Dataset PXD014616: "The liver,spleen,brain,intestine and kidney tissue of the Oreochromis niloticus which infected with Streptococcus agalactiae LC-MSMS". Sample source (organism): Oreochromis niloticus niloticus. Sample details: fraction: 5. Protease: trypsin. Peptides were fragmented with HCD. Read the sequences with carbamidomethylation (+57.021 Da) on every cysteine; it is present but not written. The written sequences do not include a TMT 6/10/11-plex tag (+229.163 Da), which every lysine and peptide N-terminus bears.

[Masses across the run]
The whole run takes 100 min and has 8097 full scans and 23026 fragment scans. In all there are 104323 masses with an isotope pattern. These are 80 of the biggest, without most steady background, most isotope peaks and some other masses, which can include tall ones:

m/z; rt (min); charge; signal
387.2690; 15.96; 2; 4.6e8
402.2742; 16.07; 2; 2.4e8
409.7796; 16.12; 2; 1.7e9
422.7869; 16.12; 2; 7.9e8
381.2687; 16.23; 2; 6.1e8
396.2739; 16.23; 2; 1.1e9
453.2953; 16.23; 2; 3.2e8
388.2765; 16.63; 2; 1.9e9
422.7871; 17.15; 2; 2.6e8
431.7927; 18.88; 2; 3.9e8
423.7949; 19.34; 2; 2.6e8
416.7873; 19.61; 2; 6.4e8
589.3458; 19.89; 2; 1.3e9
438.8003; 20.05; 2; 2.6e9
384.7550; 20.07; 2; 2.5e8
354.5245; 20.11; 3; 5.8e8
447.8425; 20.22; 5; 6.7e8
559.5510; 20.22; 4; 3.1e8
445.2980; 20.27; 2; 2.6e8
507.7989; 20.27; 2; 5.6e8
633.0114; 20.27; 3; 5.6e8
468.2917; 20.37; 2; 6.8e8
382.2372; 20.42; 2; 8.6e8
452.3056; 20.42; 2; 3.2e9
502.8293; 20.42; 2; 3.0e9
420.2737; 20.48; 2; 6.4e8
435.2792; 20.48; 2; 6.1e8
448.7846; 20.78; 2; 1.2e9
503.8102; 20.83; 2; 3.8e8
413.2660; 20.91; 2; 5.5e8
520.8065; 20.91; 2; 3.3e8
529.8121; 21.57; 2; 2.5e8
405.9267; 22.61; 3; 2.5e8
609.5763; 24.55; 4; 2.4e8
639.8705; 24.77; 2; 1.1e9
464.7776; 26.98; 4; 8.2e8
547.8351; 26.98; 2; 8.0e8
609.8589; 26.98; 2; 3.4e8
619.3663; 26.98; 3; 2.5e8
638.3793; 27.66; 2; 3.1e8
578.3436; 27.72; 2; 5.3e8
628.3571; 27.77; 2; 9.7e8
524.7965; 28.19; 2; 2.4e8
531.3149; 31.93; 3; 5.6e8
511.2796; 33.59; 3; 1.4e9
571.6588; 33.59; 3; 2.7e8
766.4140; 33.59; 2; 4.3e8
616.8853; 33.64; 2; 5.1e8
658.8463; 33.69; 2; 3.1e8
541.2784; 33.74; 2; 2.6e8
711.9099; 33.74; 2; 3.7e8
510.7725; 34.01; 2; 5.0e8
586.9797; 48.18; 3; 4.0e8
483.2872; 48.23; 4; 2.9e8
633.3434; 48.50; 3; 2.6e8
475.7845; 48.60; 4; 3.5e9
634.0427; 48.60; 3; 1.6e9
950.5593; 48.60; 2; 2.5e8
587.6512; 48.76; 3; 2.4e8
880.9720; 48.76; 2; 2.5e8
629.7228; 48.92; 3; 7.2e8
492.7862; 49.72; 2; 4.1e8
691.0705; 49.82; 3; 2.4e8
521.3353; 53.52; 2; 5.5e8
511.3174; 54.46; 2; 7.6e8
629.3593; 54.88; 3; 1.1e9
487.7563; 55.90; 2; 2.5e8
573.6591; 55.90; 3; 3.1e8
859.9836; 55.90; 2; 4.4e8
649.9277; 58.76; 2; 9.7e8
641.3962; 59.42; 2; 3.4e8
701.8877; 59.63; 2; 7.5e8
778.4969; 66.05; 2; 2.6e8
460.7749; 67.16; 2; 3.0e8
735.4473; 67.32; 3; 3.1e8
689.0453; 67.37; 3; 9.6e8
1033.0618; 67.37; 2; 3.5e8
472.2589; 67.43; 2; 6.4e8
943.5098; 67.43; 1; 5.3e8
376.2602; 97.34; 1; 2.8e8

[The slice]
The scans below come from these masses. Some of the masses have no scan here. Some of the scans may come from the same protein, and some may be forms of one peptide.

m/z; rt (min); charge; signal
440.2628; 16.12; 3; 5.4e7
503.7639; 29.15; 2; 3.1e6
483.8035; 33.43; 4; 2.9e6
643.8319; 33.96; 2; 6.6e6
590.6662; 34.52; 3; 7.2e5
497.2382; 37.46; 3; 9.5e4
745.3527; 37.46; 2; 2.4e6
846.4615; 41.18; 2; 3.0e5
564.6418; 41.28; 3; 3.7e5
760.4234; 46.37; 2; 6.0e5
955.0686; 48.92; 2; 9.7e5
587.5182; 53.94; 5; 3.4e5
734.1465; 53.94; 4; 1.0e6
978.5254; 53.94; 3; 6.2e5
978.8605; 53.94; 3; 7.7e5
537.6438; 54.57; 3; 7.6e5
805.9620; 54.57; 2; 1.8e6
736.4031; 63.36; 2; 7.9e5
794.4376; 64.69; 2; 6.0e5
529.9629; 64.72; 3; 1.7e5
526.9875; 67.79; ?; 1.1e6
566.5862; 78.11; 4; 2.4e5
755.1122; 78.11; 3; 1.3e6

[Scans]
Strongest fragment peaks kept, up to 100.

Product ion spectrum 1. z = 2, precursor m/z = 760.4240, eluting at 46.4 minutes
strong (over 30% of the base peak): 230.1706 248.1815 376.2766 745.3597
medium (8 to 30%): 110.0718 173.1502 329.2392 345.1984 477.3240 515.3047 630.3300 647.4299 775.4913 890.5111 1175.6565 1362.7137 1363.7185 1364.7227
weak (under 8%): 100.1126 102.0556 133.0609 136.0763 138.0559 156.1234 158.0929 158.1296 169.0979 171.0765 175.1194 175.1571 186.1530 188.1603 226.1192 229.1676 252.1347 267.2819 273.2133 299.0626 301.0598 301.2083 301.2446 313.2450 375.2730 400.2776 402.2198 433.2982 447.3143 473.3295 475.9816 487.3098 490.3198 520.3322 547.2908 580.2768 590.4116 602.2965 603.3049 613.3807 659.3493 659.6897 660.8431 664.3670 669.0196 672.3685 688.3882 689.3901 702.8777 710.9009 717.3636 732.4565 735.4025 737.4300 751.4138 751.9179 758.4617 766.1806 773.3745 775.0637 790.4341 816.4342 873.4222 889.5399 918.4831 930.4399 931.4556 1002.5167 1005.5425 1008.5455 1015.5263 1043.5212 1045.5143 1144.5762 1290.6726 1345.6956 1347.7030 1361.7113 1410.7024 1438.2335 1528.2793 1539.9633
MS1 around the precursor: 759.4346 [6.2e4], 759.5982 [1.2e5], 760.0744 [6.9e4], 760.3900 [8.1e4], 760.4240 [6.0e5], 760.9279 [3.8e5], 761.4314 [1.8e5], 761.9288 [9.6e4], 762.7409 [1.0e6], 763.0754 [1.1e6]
Fragment matches: y_1 (376.28) | y_2 (477.32) | y_3 (590.41) | y_4 (647.43) | y_5 (775.49) | y_6 (890.51) | y_7 (1005.54) | y_9 (1175.66) | b_1 (345.20) | b_2 (402.22) | b_3 (515.30) | b_4 (630.33) | b_5 (745.36) | b_6 (873.42) | b_7 (930.44) | b_8 (1043.52) | b_9 (1144.58) | y_5-17 (758.46) | a_3 (487.31) | a_5 (717.36) | a_8 (1015.53) | precursor-18^2+ (751.41) | precursor-17^2+ (751.92) | cleaved tag (230.17)
Peptide: DGLDDQGLTK (almost certain, 99%)

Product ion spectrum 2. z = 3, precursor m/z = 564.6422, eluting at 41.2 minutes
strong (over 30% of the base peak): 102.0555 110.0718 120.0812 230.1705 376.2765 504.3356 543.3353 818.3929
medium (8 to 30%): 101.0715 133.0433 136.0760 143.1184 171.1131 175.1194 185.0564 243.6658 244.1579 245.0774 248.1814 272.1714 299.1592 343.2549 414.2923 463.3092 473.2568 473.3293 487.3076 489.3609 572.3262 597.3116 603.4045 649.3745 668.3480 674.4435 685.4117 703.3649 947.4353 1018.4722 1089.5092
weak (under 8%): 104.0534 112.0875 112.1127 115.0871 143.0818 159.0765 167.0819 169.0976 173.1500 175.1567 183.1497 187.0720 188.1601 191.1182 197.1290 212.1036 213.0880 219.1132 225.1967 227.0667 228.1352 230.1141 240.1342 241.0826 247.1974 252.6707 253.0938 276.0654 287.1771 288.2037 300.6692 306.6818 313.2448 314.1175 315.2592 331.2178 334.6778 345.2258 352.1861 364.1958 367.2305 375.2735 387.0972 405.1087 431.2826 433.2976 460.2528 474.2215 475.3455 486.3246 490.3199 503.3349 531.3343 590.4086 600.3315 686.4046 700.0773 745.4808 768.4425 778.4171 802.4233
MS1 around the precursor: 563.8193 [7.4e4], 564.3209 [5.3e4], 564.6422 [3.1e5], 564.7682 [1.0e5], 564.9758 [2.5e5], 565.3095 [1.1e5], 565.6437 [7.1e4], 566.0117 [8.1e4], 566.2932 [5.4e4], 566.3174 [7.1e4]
Fragment matches: y_1 (376.28) | y_2 (504.34) | y_2^2+ (252.67) | y_3 (603.40) | y_4 (674.44) | y_5 (745.48) | b_1 (343.25) | b_2 (414.29) | b_3 (543.34) | b_4 (703.36) | b_5 (818.39) | b_6 (947.44) | b_7 (1018.47) | b_8 (1089.51) | y_2-18 (486.32) | y_2-17 (487.31) | y_2-17^2+ (244.16) | a_1 (315.26) | int ECD-18 (387.10) | int ECD (405.11) | immonium Q (101.07) | immonium E (102.06) | immonium C(cam) (133.04) | cleaved tag (230.17)
Peptide: IAECDEAAVQK (almost certain, 99%)

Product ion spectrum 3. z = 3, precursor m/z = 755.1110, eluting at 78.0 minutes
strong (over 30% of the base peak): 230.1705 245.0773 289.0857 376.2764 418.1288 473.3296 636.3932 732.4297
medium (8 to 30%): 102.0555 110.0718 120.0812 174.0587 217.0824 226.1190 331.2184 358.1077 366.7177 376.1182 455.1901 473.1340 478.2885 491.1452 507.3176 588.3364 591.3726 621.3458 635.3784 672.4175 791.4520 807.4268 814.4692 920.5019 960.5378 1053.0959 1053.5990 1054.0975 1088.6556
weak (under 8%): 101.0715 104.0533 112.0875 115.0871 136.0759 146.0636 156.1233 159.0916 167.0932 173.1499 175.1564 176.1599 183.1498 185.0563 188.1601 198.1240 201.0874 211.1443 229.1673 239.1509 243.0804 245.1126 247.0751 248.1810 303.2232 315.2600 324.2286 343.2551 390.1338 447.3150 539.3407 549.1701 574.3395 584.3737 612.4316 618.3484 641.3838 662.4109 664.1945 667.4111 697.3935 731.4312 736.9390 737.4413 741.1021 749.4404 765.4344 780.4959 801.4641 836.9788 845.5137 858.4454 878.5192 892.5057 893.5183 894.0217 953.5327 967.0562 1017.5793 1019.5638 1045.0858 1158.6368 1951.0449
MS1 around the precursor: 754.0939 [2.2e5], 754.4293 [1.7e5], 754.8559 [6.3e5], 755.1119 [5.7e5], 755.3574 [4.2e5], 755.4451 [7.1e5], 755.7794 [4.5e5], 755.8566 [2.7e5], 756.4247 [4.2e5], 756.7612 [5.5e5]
Fragment matches: y_1 (376.28) | y_2 (539.34) | y_3 (636.39) | y_4 (765.43) | y_5 (878.52) | y_7 (1088.66) | y_9^2+ (672.42) | y_10^2+ (736.94) | y_11^2+ (801.46) | y_12^2+ (836.98) | y_13^2+ (893.52) | y_14^2+ (967.06) | b_1 (331.22) | b_2 (478.29) | b_3 (591.37) | b_4 (662.41) | b_5 (791.45) | b_6 (920.50) | b_7 (1019.56) | b_8^2+ (588.34) | b_12^2+ (814.47) | b_8-17 (1158.64) | a_1 (303.22) | a_6 (892.51) | precursor-17^3+ (749.44) | int PLL (324.23) | immonium E (102.06) | immonium R-17 (112.09) | immonium F (120.08) | immonium Y (136.08) | cleaved tag (230.17) | y_10^2+ M+1 (737.44) | y_13^2+ M+1 (894.02)
Peptide: TFLAEEVRPLLEPYK (almost certain, 99%)

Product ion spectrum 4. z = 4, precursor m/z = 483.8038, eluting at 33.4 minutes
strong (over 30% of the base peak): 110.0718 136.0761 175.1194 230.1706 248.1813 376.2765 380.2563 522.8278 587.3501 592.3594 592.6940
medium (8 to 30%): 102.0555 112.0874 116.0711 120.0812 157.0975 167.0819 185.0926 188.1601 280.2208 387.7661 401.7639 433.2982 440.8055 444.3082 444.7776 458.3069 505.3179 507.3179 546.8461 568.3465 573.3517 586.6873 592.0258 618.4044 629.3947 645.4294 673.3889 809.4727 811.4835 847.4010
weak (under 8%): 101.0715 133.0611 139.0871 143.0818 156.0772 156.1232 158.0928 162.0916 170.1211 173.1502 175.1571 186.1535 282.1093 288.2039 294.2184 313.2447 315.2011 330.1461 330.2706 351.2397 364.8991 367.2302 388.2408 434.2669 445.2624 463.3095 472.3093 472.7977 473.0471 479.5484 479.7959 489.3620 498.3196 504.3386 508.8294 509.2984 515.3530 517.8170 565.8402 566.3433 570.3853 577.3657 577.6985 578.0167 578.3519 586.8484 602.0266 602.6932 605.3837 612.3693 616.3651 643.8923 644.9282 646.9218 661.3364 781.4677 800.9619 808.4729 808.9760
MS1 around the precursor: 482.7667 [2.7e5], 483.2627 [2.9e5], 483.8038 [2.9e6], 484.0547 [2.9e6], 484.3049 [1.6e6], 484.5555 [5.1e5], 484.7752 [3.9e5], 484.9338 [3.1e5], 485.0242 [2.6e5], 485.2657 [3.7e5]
Fragment matches: y_1 (175.12) | y_4^2+ (380.26) | y_5^2+ (444.78) | y_6^2+ (509.30) | y_7^2+ (565.84) | y_8^2+ (616.37) | y_9^2+ (673.39) | b_1^2+ (294.22) | b_2^2+ (351.24) | b_3^2+ (401.76) | b_4^2+ (458.31) | b_5^2+ (522.83) | b_6^2+ (587.35) | b_7^2+ (643.89) | y_1-17 (158.09) | y_2-17 (515.35) | y_3-17 (629.39) | y_3-17^2+ (315.20) | precursor-17^4+ (479.55) | immonium E (102.06) | immonium R-17 (112.09) | cleaved tag (230.17) | precursor-17^4+ M+1 (479.80) | y_7^2+ M+1 (566.34)
Peptide: KNTIEEINKR (almost certain, 99%)

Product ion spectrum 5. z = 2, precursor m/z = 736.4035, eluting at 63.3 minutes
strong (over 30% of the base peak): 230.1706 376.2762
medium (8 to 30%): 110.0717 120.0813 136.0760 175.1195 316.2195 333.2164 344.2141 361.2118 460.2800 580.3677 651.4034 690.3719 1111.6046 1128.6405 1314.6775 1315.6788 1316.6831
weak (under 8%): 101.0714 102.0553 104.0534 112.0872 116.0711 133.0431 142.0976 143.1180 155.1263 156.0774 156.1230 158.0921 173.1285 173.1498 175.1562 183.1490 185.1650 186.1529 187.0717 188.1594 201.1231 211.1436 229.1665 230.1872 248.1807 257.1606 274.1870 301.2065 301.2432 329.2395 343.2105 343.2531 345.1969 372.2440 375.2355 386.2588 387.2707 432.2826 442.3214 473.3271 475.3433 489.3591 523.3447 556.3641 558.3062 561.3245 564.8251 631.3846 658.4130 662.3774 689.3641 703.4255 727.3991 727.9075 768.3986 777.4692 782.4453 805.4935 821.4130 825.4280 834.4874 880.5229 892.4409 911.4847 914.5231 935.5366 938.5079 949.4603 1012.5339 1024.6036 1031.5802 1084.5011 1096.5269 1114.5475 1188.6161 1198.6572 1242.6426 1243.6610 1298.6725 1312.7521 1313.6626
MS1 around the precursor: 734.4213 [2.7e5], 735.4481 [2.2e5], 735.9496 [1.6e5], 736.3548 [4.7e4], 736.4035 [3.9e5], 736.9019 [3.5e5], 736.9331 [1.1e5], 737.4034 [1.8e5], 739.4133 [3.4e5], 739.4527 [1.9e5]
Fragment matches: y_1 (376.28) | y_2 (523.34) | y_3 (580.37) | y_4 (651.40) | y_5 (782.45) | y_6 (911.48) | y_7 (1012.53) | y_8 (1111.60) | b_1 (361.21) | b_2 (460.28) | b_3 (561.32) | b_4 (690.37) | b_5 (821.41) | b_6 (892.44) | b_7 (949.46) | b_8 (1096.53) | a_1 (333.22) | a_2 (432.28) | a_4 (662.38) | precursor-18^2+ (727.40) | immonium E (102.06) | immonium M (104.05) | immonium F (120.08) | cleaved tag (230.17)
Peptide: MVTEMAGFK (highly likely, 90%)

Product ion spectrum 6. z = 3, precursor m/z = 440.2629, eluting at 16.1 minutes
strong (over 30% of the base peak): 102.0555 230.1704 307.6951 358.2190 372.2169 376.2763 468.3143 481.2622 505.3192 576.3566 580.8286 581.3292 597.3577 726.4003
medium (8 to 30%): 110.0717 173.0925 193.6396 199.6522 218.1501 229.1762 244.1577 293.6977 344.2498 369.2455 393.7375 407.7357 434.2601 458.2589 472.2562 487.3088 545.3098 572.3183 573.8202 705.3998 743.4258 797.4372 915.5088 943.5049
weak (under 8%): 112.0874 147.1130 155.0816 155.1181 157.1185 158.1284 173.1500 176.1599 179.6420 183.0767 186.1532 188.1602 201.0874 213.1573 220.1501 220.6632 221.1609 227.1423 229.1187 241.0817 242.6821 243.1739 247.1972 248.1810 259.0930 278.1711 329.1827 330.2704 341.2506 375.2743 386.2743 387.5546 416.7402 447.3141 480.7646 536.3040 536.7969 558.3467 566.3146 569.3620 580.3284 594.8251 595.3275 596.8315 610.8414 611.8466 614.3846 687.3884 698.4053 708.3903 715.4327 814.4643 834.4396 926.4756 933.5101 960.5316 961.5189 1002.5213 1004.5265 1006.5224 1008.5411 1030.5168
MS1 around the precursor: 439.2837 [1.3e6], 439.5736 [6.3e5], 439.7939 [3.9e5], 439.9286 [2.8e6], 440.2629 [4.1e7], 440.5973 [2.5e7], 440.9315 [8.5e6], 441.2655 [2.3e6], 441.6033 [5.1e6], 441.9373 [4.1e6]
Fragment matches: y_1 (376.28) | y_2 (505.32) | y_3 (576.36) | y_4 (705.40) | y_5 (834.44) | y_6 (933.51) | b_1 (386.27) | b_1^2+ (193.64) | b_2^2+ (243.17) | b_3 (614.38) | b_3^2+ (307.70) | b_4 (743.43) | b_4^2+ (372.22) | b_5 (814.46) | b_5^2+ (407.74) | b_6 (943.50) | b_6^2+ (472.26) | y_2-18 (487.31) | y_2-18^2+ (244.16) | y_3-18 (558.35) | y_4-18 (687.39) | y_6-18 (915.51) | y_6-18^2+ (458.26) | b_2-17 (468.31) | b_3-17 (597.36) | b_4-17 (726.40) | b_5-17 (797.44) | b_6-17 (926.48) | a_4 (715.43) | precursor-18^3+ (434.26) | int EA-28 (173.09) | int EA-18 (183.08) | int EA (201.09) | int VE (229.12) | int EE-18 (241.08) | int EE (259.09) | immonium E (102.06) | immonium R-17 (112.09) | cleaved tag (230.17)
Peptide: RVEEAEK (almost certain, 99%)

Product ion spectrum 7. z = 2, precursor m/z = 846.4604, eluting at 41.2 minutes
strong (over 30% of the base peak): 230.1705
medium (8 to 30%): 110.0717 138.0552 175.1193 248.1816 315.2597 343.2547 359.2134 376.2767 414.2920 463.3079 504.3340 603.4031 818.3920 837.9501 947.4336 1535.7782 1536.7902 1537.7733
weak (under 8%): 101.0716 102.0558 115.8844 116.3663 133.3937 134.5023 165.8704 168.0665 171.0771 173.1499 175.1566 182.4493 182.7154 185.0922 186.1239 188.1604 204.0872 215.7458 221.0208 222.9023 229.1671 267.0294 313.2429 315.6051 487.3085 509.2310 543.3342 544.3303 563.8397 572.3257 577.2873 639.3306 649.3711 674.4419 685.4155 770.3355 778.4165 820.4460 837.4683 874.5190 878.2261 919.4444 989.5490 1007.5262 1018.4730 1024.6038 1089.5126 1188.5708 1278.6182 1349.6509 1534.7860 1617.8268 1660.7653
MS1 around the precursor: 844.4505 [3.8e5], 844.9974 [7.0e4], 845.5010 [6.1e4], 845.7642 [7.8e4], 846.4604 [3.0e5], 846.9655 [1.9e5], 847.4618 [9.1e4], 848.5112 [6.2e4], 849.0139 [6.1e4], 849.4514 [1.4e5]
Same neutral mass as scan 2, in a different charge state and at about the same time. The peaks in common include scan 2's b_5, b_6, b_7, b_8, y_1, y_2, y_3 and y_4.
Fragment matches: y_1 (376.28) | y_2 (504.33) | y_3 (603.40) | y_4 (674.44) | y_6 (874.52) | y_7 (989.55) | y_9 (1278.62) | y_10 (1349.65) | b_1 (343.25) | b_2 (414.29) | b_3 (543.33) | b_5 (818.39) | b_6 (947.43) | b_7 (1018.47) | b_8 (1089.51) | b_9 (1188.57) | y_2-17 (487.31) | a_1 (315.26) | a_6 (919.44) | precursor-17^2+ (837.95) | immonium Q (101.07) | immonium E (102.06) | cleaved tag (230.17)
Peptide: IAECDEAAVQK (almost certain, 99%)

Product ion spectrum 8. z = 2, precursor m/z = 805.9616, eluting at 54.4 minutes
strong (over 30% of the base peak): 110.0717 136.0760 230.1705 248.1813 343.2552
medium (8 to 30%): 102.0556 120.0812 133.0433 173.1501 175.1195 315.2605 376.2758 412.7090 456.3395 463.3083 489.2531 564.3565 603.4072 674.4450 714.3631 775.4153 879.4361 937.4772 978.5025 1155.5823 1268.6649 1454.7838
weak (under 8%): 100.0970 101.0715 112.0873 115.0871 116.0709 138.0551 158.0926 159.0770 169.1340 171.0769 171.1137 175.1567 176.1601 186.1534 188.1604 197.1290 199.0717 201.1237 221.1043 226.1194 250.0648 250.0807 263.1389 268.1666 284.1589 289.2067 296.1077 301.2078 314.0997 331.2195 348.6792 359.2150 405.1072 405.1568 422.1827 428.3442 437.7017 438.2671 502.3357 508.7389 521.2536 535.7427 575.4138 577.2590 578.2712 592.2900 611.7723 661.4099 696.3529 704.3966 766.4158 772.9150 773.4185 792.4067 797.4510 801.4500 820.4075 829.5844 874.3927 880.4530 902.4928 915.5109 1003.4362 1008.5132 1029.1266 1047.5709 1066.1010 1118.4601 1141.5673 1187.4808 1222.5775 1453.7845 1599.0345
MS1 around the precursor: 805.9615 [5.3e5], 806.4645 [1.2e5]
Fragment matches: y_1 (376.28) | y_2 (463.31) | y_3 (564.36) | y_5 (766.42) | y_6 (880.45) | y_7 (937.48) | y_8 (1008.51) | y_9 (1155.58) | y_10 (1268.66) | b_1 (343.26) | b_2 (456.34) | b_3 (603.41) | b_4 (674.45) | b_8 (1047.57) | b_7-17 (915.51) | a_1 (315.26) | a_2 (428.34) | a_3 (575.41) | precursor-17^2+ (797.45) | immonium F (120.08) | cleaved tag (230.17)
Peptide: IIFAGNSDTSK (almost certain, 99%)

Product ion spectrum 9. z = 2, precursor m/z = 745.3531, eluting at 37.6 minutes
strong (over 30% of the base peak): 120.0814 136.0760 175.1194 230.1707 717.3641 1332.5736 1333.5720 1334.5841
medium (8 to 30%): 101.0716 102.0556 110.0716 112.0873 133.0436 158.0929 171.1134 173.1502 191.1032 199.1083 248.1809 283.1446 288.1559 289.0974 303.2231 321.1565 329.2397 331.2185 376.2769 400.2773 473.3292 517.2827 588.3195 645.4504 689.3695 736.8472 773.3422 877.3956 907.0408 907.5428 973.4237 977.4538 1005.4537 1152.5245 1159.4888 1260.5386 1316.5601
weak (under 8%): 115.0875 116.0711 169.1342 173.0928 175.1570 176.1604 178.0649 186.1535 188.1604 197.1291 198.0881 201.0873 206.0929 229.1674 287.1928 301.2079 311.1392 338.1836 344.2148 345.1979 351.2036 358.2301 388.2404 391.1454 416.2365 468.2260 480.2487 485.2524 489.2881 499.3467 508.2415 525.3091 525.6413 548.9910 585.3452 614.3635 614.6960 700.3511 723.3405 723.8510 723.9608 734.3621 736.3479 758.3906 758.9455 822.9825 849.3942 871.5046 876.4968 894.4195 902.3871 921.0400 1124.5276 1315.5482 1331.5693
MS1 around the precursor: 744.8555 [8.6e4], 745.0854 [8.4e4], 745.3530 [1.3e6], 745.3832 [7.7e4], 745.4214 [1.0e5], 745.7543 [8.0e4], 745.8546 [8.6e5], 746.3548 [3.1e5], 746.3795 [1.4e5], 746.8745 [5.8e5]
Fragment matches: y_1 (175.12) | y_2 (338.18) | y_3 (485.25) | y_5 (773.34) | y_6 (902.39) | y_7 (973.42) | y_9 (1159.49) | b_1 (331.22) | b_2 (388.24) | b_3 (517.28) | b_4 (588.32) | b_5 (717.36) | b_6 (877.40) | b_7 (1005.45) | b_8 (1152.52) | y_1-17 (158.09) | y_2-17 (321.16) | y_3-17 (468.23) | a_1 (303.22) | a_3 (489.29) | a_5 (689.37) | a_6 (849.39) | a_7 (977.45) | a_8 (1124.53) | precursor-18^2+ (736.35) | precursor-17^2+ (736.85) | immonium Q (101.07) | immonium E (102.06) | immonium R-17 (112.09) | immonium F (120.08) | immonium C(cam) (133.04) | immonium Y (136.08) | cleaved tag (230.17)
Peptide: TGEAECQFYR (almost certain, 99%)

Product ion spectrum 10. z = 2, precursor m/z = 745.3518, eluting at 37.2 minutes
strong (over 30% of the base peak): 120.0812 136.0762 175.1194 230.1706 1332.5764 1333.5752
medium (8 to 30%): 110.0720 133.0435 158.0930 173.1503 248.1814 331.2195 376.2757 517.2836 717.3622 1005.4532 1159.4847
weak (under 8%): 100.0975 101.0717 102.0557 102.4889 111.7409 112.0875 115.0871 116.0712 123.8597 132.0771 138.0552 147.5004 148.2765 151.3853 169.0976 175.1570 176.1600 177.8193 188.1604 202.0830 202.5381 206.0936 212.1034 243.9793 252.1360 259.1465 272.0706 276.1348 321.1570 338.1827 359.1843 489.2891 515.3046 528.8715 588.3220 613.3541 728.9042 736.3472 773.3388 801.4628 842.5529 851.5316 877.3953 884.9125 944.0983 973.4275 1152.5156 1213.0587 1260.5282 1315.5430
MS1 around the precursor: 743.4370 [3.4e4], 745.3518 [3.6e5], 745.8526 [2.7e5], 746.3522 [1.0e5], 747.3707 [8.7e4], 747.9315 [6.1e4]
The same precursor as scan 9 and at about the same time. Shared peaks include that scan's b_6, b_7, b_8, y_1, y_2, y_5, y_7 and y_9.
Fragment matches: y_1 (175.12) | y_2 (338.18) | y_5 (773.34) | y_7 (973.43) | y_9 (1159.48) | b_1 (331.22) | b_3 (517.28) | b_4 (588.32) | b_5 (717.36) | b_6 (877.40) | b_7 (1005.45) | b_8 (1152.52) | y_1-17 (158.09) | y_2-17 (321.16) | a_3 (489.29) | precursor-18^2+ (736.35) | int QF (276.13) | immonium Q (101.07) | immonium E (102.06) | immonium R-17 (112.09) | immonium F (120.08) | immonium C(cam) (133.04) | immonium Y (136.08) | cleaved tag (230.17)
Peptide: TGEAECQFYR (almost certain, 99%)

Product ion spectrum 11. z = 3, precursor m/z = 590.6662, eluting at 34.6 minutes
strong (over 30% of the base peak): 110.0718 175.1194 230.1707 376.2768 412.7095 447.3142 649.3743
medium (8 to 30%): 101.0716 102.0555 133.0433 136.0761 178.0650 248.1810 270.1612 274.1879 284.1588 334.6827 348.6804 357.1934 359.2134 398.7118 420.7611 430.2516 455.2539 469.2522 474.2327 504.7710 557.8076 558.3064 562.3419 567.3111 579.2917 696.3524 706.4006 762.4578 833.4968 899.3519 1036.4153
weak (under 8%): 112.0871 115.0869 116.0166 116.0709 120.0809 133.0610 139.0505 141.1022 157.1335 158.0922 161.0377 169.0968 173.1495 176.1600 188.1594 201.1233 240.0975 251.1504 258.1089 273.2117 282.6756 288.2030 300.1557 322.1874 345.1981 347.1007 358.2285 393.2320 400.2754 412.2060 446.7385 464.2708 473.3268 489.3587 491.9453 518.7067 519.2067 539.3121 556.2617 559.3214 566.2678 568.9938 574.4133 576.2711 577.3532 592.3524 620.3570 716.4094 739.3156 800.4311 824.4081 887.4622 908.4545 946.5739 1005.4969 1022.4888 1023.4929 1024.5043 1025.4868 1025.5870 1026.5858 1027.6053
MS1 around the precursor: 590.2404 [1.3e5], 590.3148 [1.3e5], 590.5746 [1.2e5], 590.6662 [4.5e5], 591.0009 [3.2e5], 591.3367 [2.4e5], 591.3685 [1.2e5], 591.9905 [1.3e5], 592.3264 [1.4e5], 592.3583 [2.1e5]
Fragment matches: y_1 (376.28) | y_2 (447.31) | y_3 (562.34) | y_4 (649.37) | y_5 (762.46) | y_6 (833.50) | y_7 (946.57) | b_1 (359.21) | b_2 (430.25) | b_3 (567.31) | b_3^2+ (284.16) | b_4 (696.35) | b_4^2+ (348.68) | b_5 (824.41) | b_5^2+ (412.71) | b_6^2+ (469.25) | b_7^2+ (504.77) | a_3 (539.31) | int IS (201.12) | int EQ-18 (240.10) | int EQ (258.11) | immonium Q (101.07) | immonium E (102.06) | immonium H (110.07) | cleaved tag (230.17)
Peptide: EAHEQLAISDAK (almost certain, 99%)

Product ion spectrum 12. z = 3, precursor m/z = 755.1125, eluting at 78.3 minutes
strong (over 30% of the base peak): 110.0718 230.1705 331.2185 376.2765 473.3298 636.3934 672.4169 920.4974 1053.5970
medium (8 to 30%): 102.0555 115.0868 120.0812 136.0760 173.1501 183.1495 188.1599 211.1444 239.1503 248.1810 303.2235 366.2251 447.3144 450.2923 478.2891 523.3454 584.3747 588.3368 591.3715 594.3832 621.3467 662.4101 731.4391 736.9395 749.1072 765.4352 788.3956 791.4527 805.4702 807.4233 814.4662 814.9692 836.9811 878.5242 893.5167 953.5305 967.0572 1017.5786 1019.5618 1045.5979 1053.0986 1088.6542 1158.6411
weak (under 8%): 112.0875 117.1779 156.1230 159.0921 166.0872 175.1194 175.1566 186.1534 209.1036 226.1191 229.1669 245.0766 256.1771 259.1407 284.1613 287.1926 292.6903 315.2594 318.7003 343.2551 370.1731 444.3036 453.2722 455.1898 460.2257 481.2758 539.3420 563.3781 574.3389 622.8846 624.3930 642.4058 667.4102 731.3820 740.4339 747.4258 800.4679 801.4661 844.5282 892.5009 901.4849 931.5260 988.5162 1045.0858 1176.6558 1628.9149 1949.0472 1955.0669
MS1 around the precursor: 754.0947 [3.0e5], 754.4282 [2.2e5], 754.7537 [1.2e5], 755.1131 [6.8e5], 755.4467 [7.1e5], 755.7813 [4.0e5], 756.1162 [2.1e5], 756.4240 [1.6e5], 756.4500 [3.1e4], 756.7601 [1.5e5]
Same precursor as scan 3 and at about the same time. Shared peaks include that scan's y_5, y_7, y_9^2+, y_10^2+, y_11^2+, y_12^2+, y_13^2+ and y_14^2+.
Fragment matches: y_1 (376.28) | y_2 (539.34) | y_3 (636.39) | y_3^2+ (318.70) | y_4 (765.44) | y_5 (878.52) | y_7 (1088.65) | y_8^2+ (622.88) | y_9^2+ (672.42) | y_10^2+ (736.94) | y_11^2+ (801.47) | y_12^2+ (836.98) | y_13^2+ (893.52) | y_14^2+ (967.06) | b_1 (331.22) | b_2 (478.29) | b_3 (591.37) | b_4 (662.41) | b_5 (791.45) | b_6 (920.50) | b_7 (1019.56) | b_8^2+ (588.34) | b_12^2+ (814.47) | y_4-18 (747.43) | b_8-17 (1158.64) | b_12-18^2+ (805.47) | a_1 (303.22) | a_2 (450.29) | a_3 (563.38) | a_6 (892.50) | precursor-18^3+ (749.11) | int PL-28 (183.15) | int PL (211.14) | int VR (256.18) | int PLLE (453.27) | immonium E (102.06) | immonium R-17 (112.09) | immonium F (120.08) | immonium Y (136.08) | cleaved tag (230.17) | b_12^2+ M+1 (814.97)
Peptide: TFLAEEVRPLLEPYK (almost certain, 99%)

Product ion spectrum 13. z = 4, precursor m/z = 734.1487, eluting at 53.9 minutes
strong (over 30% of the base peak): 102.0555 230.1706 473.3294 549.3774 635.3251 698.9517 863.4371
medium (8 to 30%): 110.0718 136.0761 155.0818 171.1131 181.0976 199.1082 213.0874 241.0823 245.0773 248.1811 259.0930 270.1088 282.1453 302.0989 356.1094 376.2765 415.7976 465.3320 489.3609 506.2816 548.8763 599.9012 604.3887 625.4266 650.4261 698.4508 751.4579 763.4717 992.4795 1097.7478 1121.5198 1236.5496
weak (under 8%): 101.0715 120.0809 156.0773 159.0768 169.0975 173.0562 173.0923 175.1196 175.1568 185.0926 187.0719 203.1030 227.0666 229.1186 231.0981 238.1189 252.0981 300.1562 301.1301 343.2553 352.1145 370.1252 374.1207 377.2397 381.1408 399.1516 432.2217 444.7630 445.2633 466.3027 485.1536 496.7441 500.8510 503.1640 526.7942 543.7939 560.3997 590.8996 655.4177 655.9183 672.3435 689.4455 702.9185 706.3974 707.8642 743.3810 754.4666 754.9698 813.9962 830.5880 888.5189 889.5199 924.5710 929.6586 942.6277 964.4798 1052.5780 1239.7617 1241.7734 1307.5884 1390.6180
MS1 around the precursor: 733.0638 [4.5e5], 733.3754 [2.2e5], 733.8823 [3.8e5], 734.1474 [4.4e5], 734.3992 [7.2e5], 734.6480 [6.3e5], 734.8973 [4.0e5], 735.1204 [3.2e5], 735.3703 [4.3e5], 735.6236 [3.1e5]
Fragment matches: y_1 (376.28) | y_2 (473.33) | y_3 (830.59) | y_3^2+ (415.80) | y_4 (929.66) | y_4^2+ (465.33) | y_5^2+ (500.85) | y_6 (1097.75) | y_6^2+ (549.38) | y_7^2+ (599.90) | y_8^2+ (650.43) | y_9^2+ (698.95) | y_9^3+ (466.30) | y_10^2+ (763.47) | y_11^2+ (814.00) | b_1 (377.24) | b_2 (506.28) | b_3 (635.33) | b_5 (863.44) | b_6 (992.48) | b_7 (1121.52) | b_8 (1236.55) | b_9 (1307.59) | y_7-18^2+ (590.90) | y_10-18^2+ (754.47) | b_10-18 (1390.62) | a_6 (964.48) | int AT-18 (155.08) | int DA-28 (159.08) | int PA (169.10) | int AV (171.11) | int AT (173.09) | int PT-18 (181.10) | int TT-18 (185.09) | int DA (187.07) | int PT (199.11) | int TT (203.10) | int TE-18 (213.09) | int ED-18 (227.07) | int EV (229.12) | int TE (231.10) | int EE-18 (241.08) | int ED (245.08) | int EE (259.09) | int PTT-18 (282.15) | int PTT (300.16) | int EED-18 (356.11) | int EED (374.12) | int EEED (503.16) | int PAVK (625.43) | immonium E (102.06) | immonium F (120.08) | cleaved tag (230.17) | y_10-18^2+ M+1 (754.97)
Peptide: FEEVEEEDATEPTTPAVKPK (almost certain, 99%)

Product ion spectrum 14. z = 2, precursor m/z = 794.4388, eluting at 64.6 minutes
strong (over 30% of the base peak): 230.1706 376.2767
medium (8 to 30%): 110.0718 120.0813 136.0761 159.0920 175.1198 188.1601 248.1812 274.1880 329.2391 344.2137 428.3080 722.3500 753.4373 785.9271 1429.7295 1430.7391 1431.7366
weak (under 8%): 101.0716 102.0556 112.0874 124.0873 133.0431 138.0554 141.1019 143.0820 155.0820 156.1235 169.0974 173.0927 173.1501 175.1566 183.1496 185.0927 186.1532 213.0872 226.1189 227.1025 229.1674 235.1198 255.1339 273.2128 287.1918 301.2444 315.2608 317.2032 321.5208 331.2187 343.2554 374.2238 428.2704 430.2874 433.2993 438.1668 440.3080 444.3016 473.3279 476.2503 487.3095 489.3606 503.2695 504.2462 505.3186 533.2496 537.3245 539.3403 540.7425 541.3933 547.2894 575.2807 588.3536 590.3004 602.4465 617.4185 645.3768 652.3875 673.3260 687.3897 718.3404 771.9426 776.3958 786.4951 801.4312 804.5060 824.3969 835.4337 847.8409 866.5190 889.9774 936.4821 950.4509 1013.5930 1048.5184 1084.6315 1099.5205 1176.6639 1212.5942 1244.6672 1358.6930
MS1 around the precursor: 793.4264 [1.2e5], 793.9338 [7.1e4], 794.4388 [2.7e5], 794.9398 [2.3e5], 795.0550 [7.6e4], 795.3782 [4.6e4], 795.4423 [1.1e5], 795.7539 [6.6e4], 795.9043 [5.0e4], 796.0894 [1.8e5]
Fragment matches: y_1 (376.28) | y_2 (505.32) | y_3 (652.39) | y_4 (753.44) | y_5 (866.52) | y_6 (1013.59) | y_7 (1084.63) | y_8 (1244.67) | b_1 (344.21) | b_2 (504.25) | b_3 (575.28) | b_4 (722.35) | b_5 (835.43) | b_6 (936.48) | b_8 (1212.59) | y_2-18 (487.31) | a_2 (476.25) | a_3 (547.29) | precursor-17^2+ (785.93) | immonium E (102.06) | immonium F (120.08) | immonium C(cam) (133.04) | cleaved tag (230.17)
Peptide: NCAFITFEK (almost certain, 99%)

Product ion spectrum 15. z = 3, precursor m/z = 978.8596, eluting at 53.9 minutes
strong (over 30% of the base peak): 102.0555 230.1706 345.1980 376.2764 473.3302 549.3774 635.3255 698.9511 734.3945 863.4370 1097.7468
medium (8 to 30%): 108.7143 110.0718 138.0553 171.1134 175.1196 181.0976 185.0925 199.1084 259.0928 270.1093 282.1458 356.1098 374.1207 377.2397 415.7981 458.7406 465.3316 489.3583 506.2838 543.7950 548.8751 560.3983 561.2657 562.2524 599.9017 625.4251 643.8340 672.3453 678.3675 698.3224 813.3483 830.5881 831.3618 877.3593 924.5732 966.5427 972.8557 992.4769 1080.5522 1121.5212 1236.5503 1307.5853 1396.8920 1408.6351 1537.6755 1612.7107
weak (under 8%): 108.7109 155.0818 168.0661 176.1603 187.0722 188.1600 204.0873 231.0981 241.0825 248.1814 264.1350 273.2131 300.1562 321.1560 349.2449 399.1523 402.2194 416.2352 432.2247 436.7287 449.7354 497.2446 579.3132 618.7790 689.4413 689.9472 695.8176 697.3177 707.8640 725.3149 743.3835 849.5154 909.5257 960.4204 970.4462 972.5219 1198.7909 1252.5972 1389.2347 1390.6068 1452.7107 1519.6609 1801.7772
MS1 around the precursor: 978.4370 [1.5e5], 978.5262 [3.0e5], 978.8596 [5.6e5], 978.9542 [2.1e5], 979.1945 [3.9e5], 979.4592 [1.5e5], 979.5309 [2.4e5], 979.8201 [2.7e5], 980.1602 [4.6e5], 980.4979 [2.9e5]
Fragment matches: y_1 (376.28) | y_2 (473.33) | y_3 (830.59) | y_3^2+ (415.80) | y_4^2+ (465.33) | y_6 (1097.75) | y_6^2+ (549.38) | y_7 (1198.79) | y_7^2+ (599.90) | y_9 (1396.89) | y_9^2+ (698.95) | y_12^2+ (849.52) | b_1 (377.24) | b_2 (506.28) | b_3 (635.33) | b_4 (734.39) | b_5 (863.44) | b_6 (992.48) | b_7 (1121.52) | b_8 (1236.55) | b_9 (1307.59) | b_10 (1408.64) | b_11 (1537.68) | y_9-18^2+ (689.95) | b_11-18 (1519.66) | a_1 (349.24) | precursor-18^3+ (972.52) | precursor-17^3+ (972.86) | int AV (171.11) | int PT-18 (181.10) | int DA (187.07) | int PT (199.11) | int TE (231.10) | int EE-18 (241.08) | int EE (259.09) | int PTT-18 (282.15) | int PTT (300.16) | int EED-18 (356.11) | int EED (374.12) | int PAVK (625.43) | immonium E (102.06) | cleaved tag (230.17)
Peptide: FEEVEEEDATEPTTPAVKPK via the M+1 peak (almost certain, 99%)

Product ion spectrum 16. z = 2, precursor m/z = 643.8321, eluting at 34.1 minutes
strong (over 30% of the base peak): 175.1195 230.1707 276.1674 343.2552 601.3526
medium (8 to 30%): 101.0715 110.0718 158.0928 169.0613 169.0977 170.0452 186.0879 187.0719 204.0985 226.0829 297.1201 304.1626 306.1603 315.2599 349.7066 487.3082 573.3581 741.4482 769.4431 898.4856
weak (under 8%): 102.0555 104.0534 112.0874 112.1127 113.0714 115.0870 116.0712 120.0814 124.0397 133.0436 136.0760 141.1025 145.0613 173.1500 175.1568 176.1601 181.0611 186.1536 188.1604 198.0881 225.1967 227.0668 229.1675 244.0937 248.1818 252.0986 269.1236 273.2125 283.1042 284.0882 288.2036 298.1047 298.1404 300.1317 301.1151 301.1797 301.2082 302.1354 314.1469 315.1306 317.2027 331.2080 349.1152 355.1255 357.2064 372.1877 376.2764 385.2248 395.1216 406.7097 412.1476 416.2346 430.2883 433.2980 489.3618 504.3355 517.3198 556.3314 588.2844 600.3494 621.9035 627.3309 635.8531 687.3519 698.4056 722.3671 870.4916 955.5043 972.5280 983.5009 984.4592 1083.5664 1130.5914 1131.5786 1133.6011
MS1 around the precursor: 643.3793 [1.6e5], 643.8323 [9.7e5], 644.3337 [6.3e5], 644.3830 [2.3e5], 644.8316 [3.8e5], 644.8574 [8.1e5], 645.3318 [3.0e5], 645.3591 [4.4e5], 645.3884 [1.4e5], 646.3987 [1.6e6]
Fragment matches: y_2 (204.10) | b_1 (343.26) | b_2 (430.29) | b_3 (487.31) | b_4 (601.35) | b_5 (698.41) | b_6 (769.44) | b_7 (898.49) | b_8 (955.50) | b_9 (1083.57) | y_2-18 (186.09) | y_2-17 (187.07) | y_3-18 (314.15) | y_3-17 (315.13) | a_1 (315.26) | a_4 (573.36) | a_6 (741.45) | a_7 (870.49) | int GNP (269.12) | int PAE (298.14) | int GQN (300.13) | immonium Q (101.07) | immonium E (102.06) | cleaved tag (230.17)
Peptide: ISGNPAEGQNA (almost certain, 98%)

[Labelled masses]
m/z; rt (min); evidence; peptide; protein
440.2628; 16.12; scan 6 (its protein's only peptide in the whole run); RVEEAEK; ATP synthase F(0) complex subunit e, mitochondrial (A0A669DCL6) (rests on one peptide)
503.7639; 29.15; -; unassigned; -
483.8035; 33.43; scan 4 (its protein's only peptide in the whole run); KNTIEEINKR; LPCAT2 (rests on one peptide)
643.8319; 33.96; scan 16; ISGNPAEGQNA; Uncharacterized protein (A0A669B9L4)
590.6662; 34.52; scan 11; EAHEQLAISDAK; NOP58
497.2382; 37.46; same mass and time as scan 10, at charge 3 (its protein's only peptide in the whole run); TGEAECQFYR; arhgef3l (rests on one peptide)
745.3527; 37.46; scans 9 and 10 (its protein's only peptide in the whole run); TGEAECQFYR; arhgef3l (rests on one peptide)
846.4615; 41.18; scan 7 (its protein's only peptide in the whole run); IAECDEAAVQK; HECTD3 (rests on one peptide)
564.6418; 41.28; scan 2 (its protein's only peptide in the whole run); IAECDEAAVQK; HECTD3 (rests on one peptide)
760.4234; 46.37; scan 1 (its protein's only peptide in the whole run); DGLDDQGLTK; PTBP2 (rests on one peptide)
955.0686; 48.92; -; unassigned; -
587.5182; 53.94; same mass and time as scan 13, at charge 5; FEEVEEEDATEPTTPAVKPK; NOP58
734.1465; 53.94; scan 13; FEEVEEEDATEPTTPAVKPK; NOP58
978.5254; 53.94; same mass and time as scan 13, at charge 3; FEEVEEEDATEPTTPAVKPK; NOP58
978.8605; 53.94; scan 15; FEEVEEEDATEPTTPAVKPK via the M+1 peak; NOP58
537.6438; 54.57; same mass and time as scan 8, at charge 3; IIFAGNSDTSK; Uncharacterized protein (A0A669B9L4)
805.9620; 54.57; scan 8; IIFAGNSDTSK; Uncharacterized protein (A0A669B9L4)
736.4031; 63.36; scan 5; MVTEMAGFK; ADSL
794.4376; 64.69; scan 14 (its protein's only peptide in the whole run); NCAFITFEK; NELFE (rests on one peptide)
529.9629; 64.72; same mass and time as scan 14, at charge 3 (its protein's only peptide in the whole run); NCAFITFEK; NELFE (rests on one peptide)
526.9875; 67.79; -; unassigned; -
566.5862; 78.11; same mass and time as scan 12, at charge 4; TFLAEEVRPLLEPYK; ADSL
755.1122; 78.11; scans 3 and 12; TFLAEEVRPLLEPYK; ADSL

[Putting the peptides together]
- Scans 3, 5 and 12: 2 peptides of Adenylosuccinate lyase (ADSL, I3JPG2). These scans cover residues 248-256 and 482-496 of its 507 residues.
- Scans 8 and 16: 2 peptides of Uncharacterized protein (A0A669B9L4). These scans cover residues 220-230 and 333-343 of its 343 residues.
- Scans 11, 13 and 15: 2 peptides of Nucleolar protein 58 (NOP58, I3K650). These scans cover residues 83-94 and 446-465 of its 537 residues.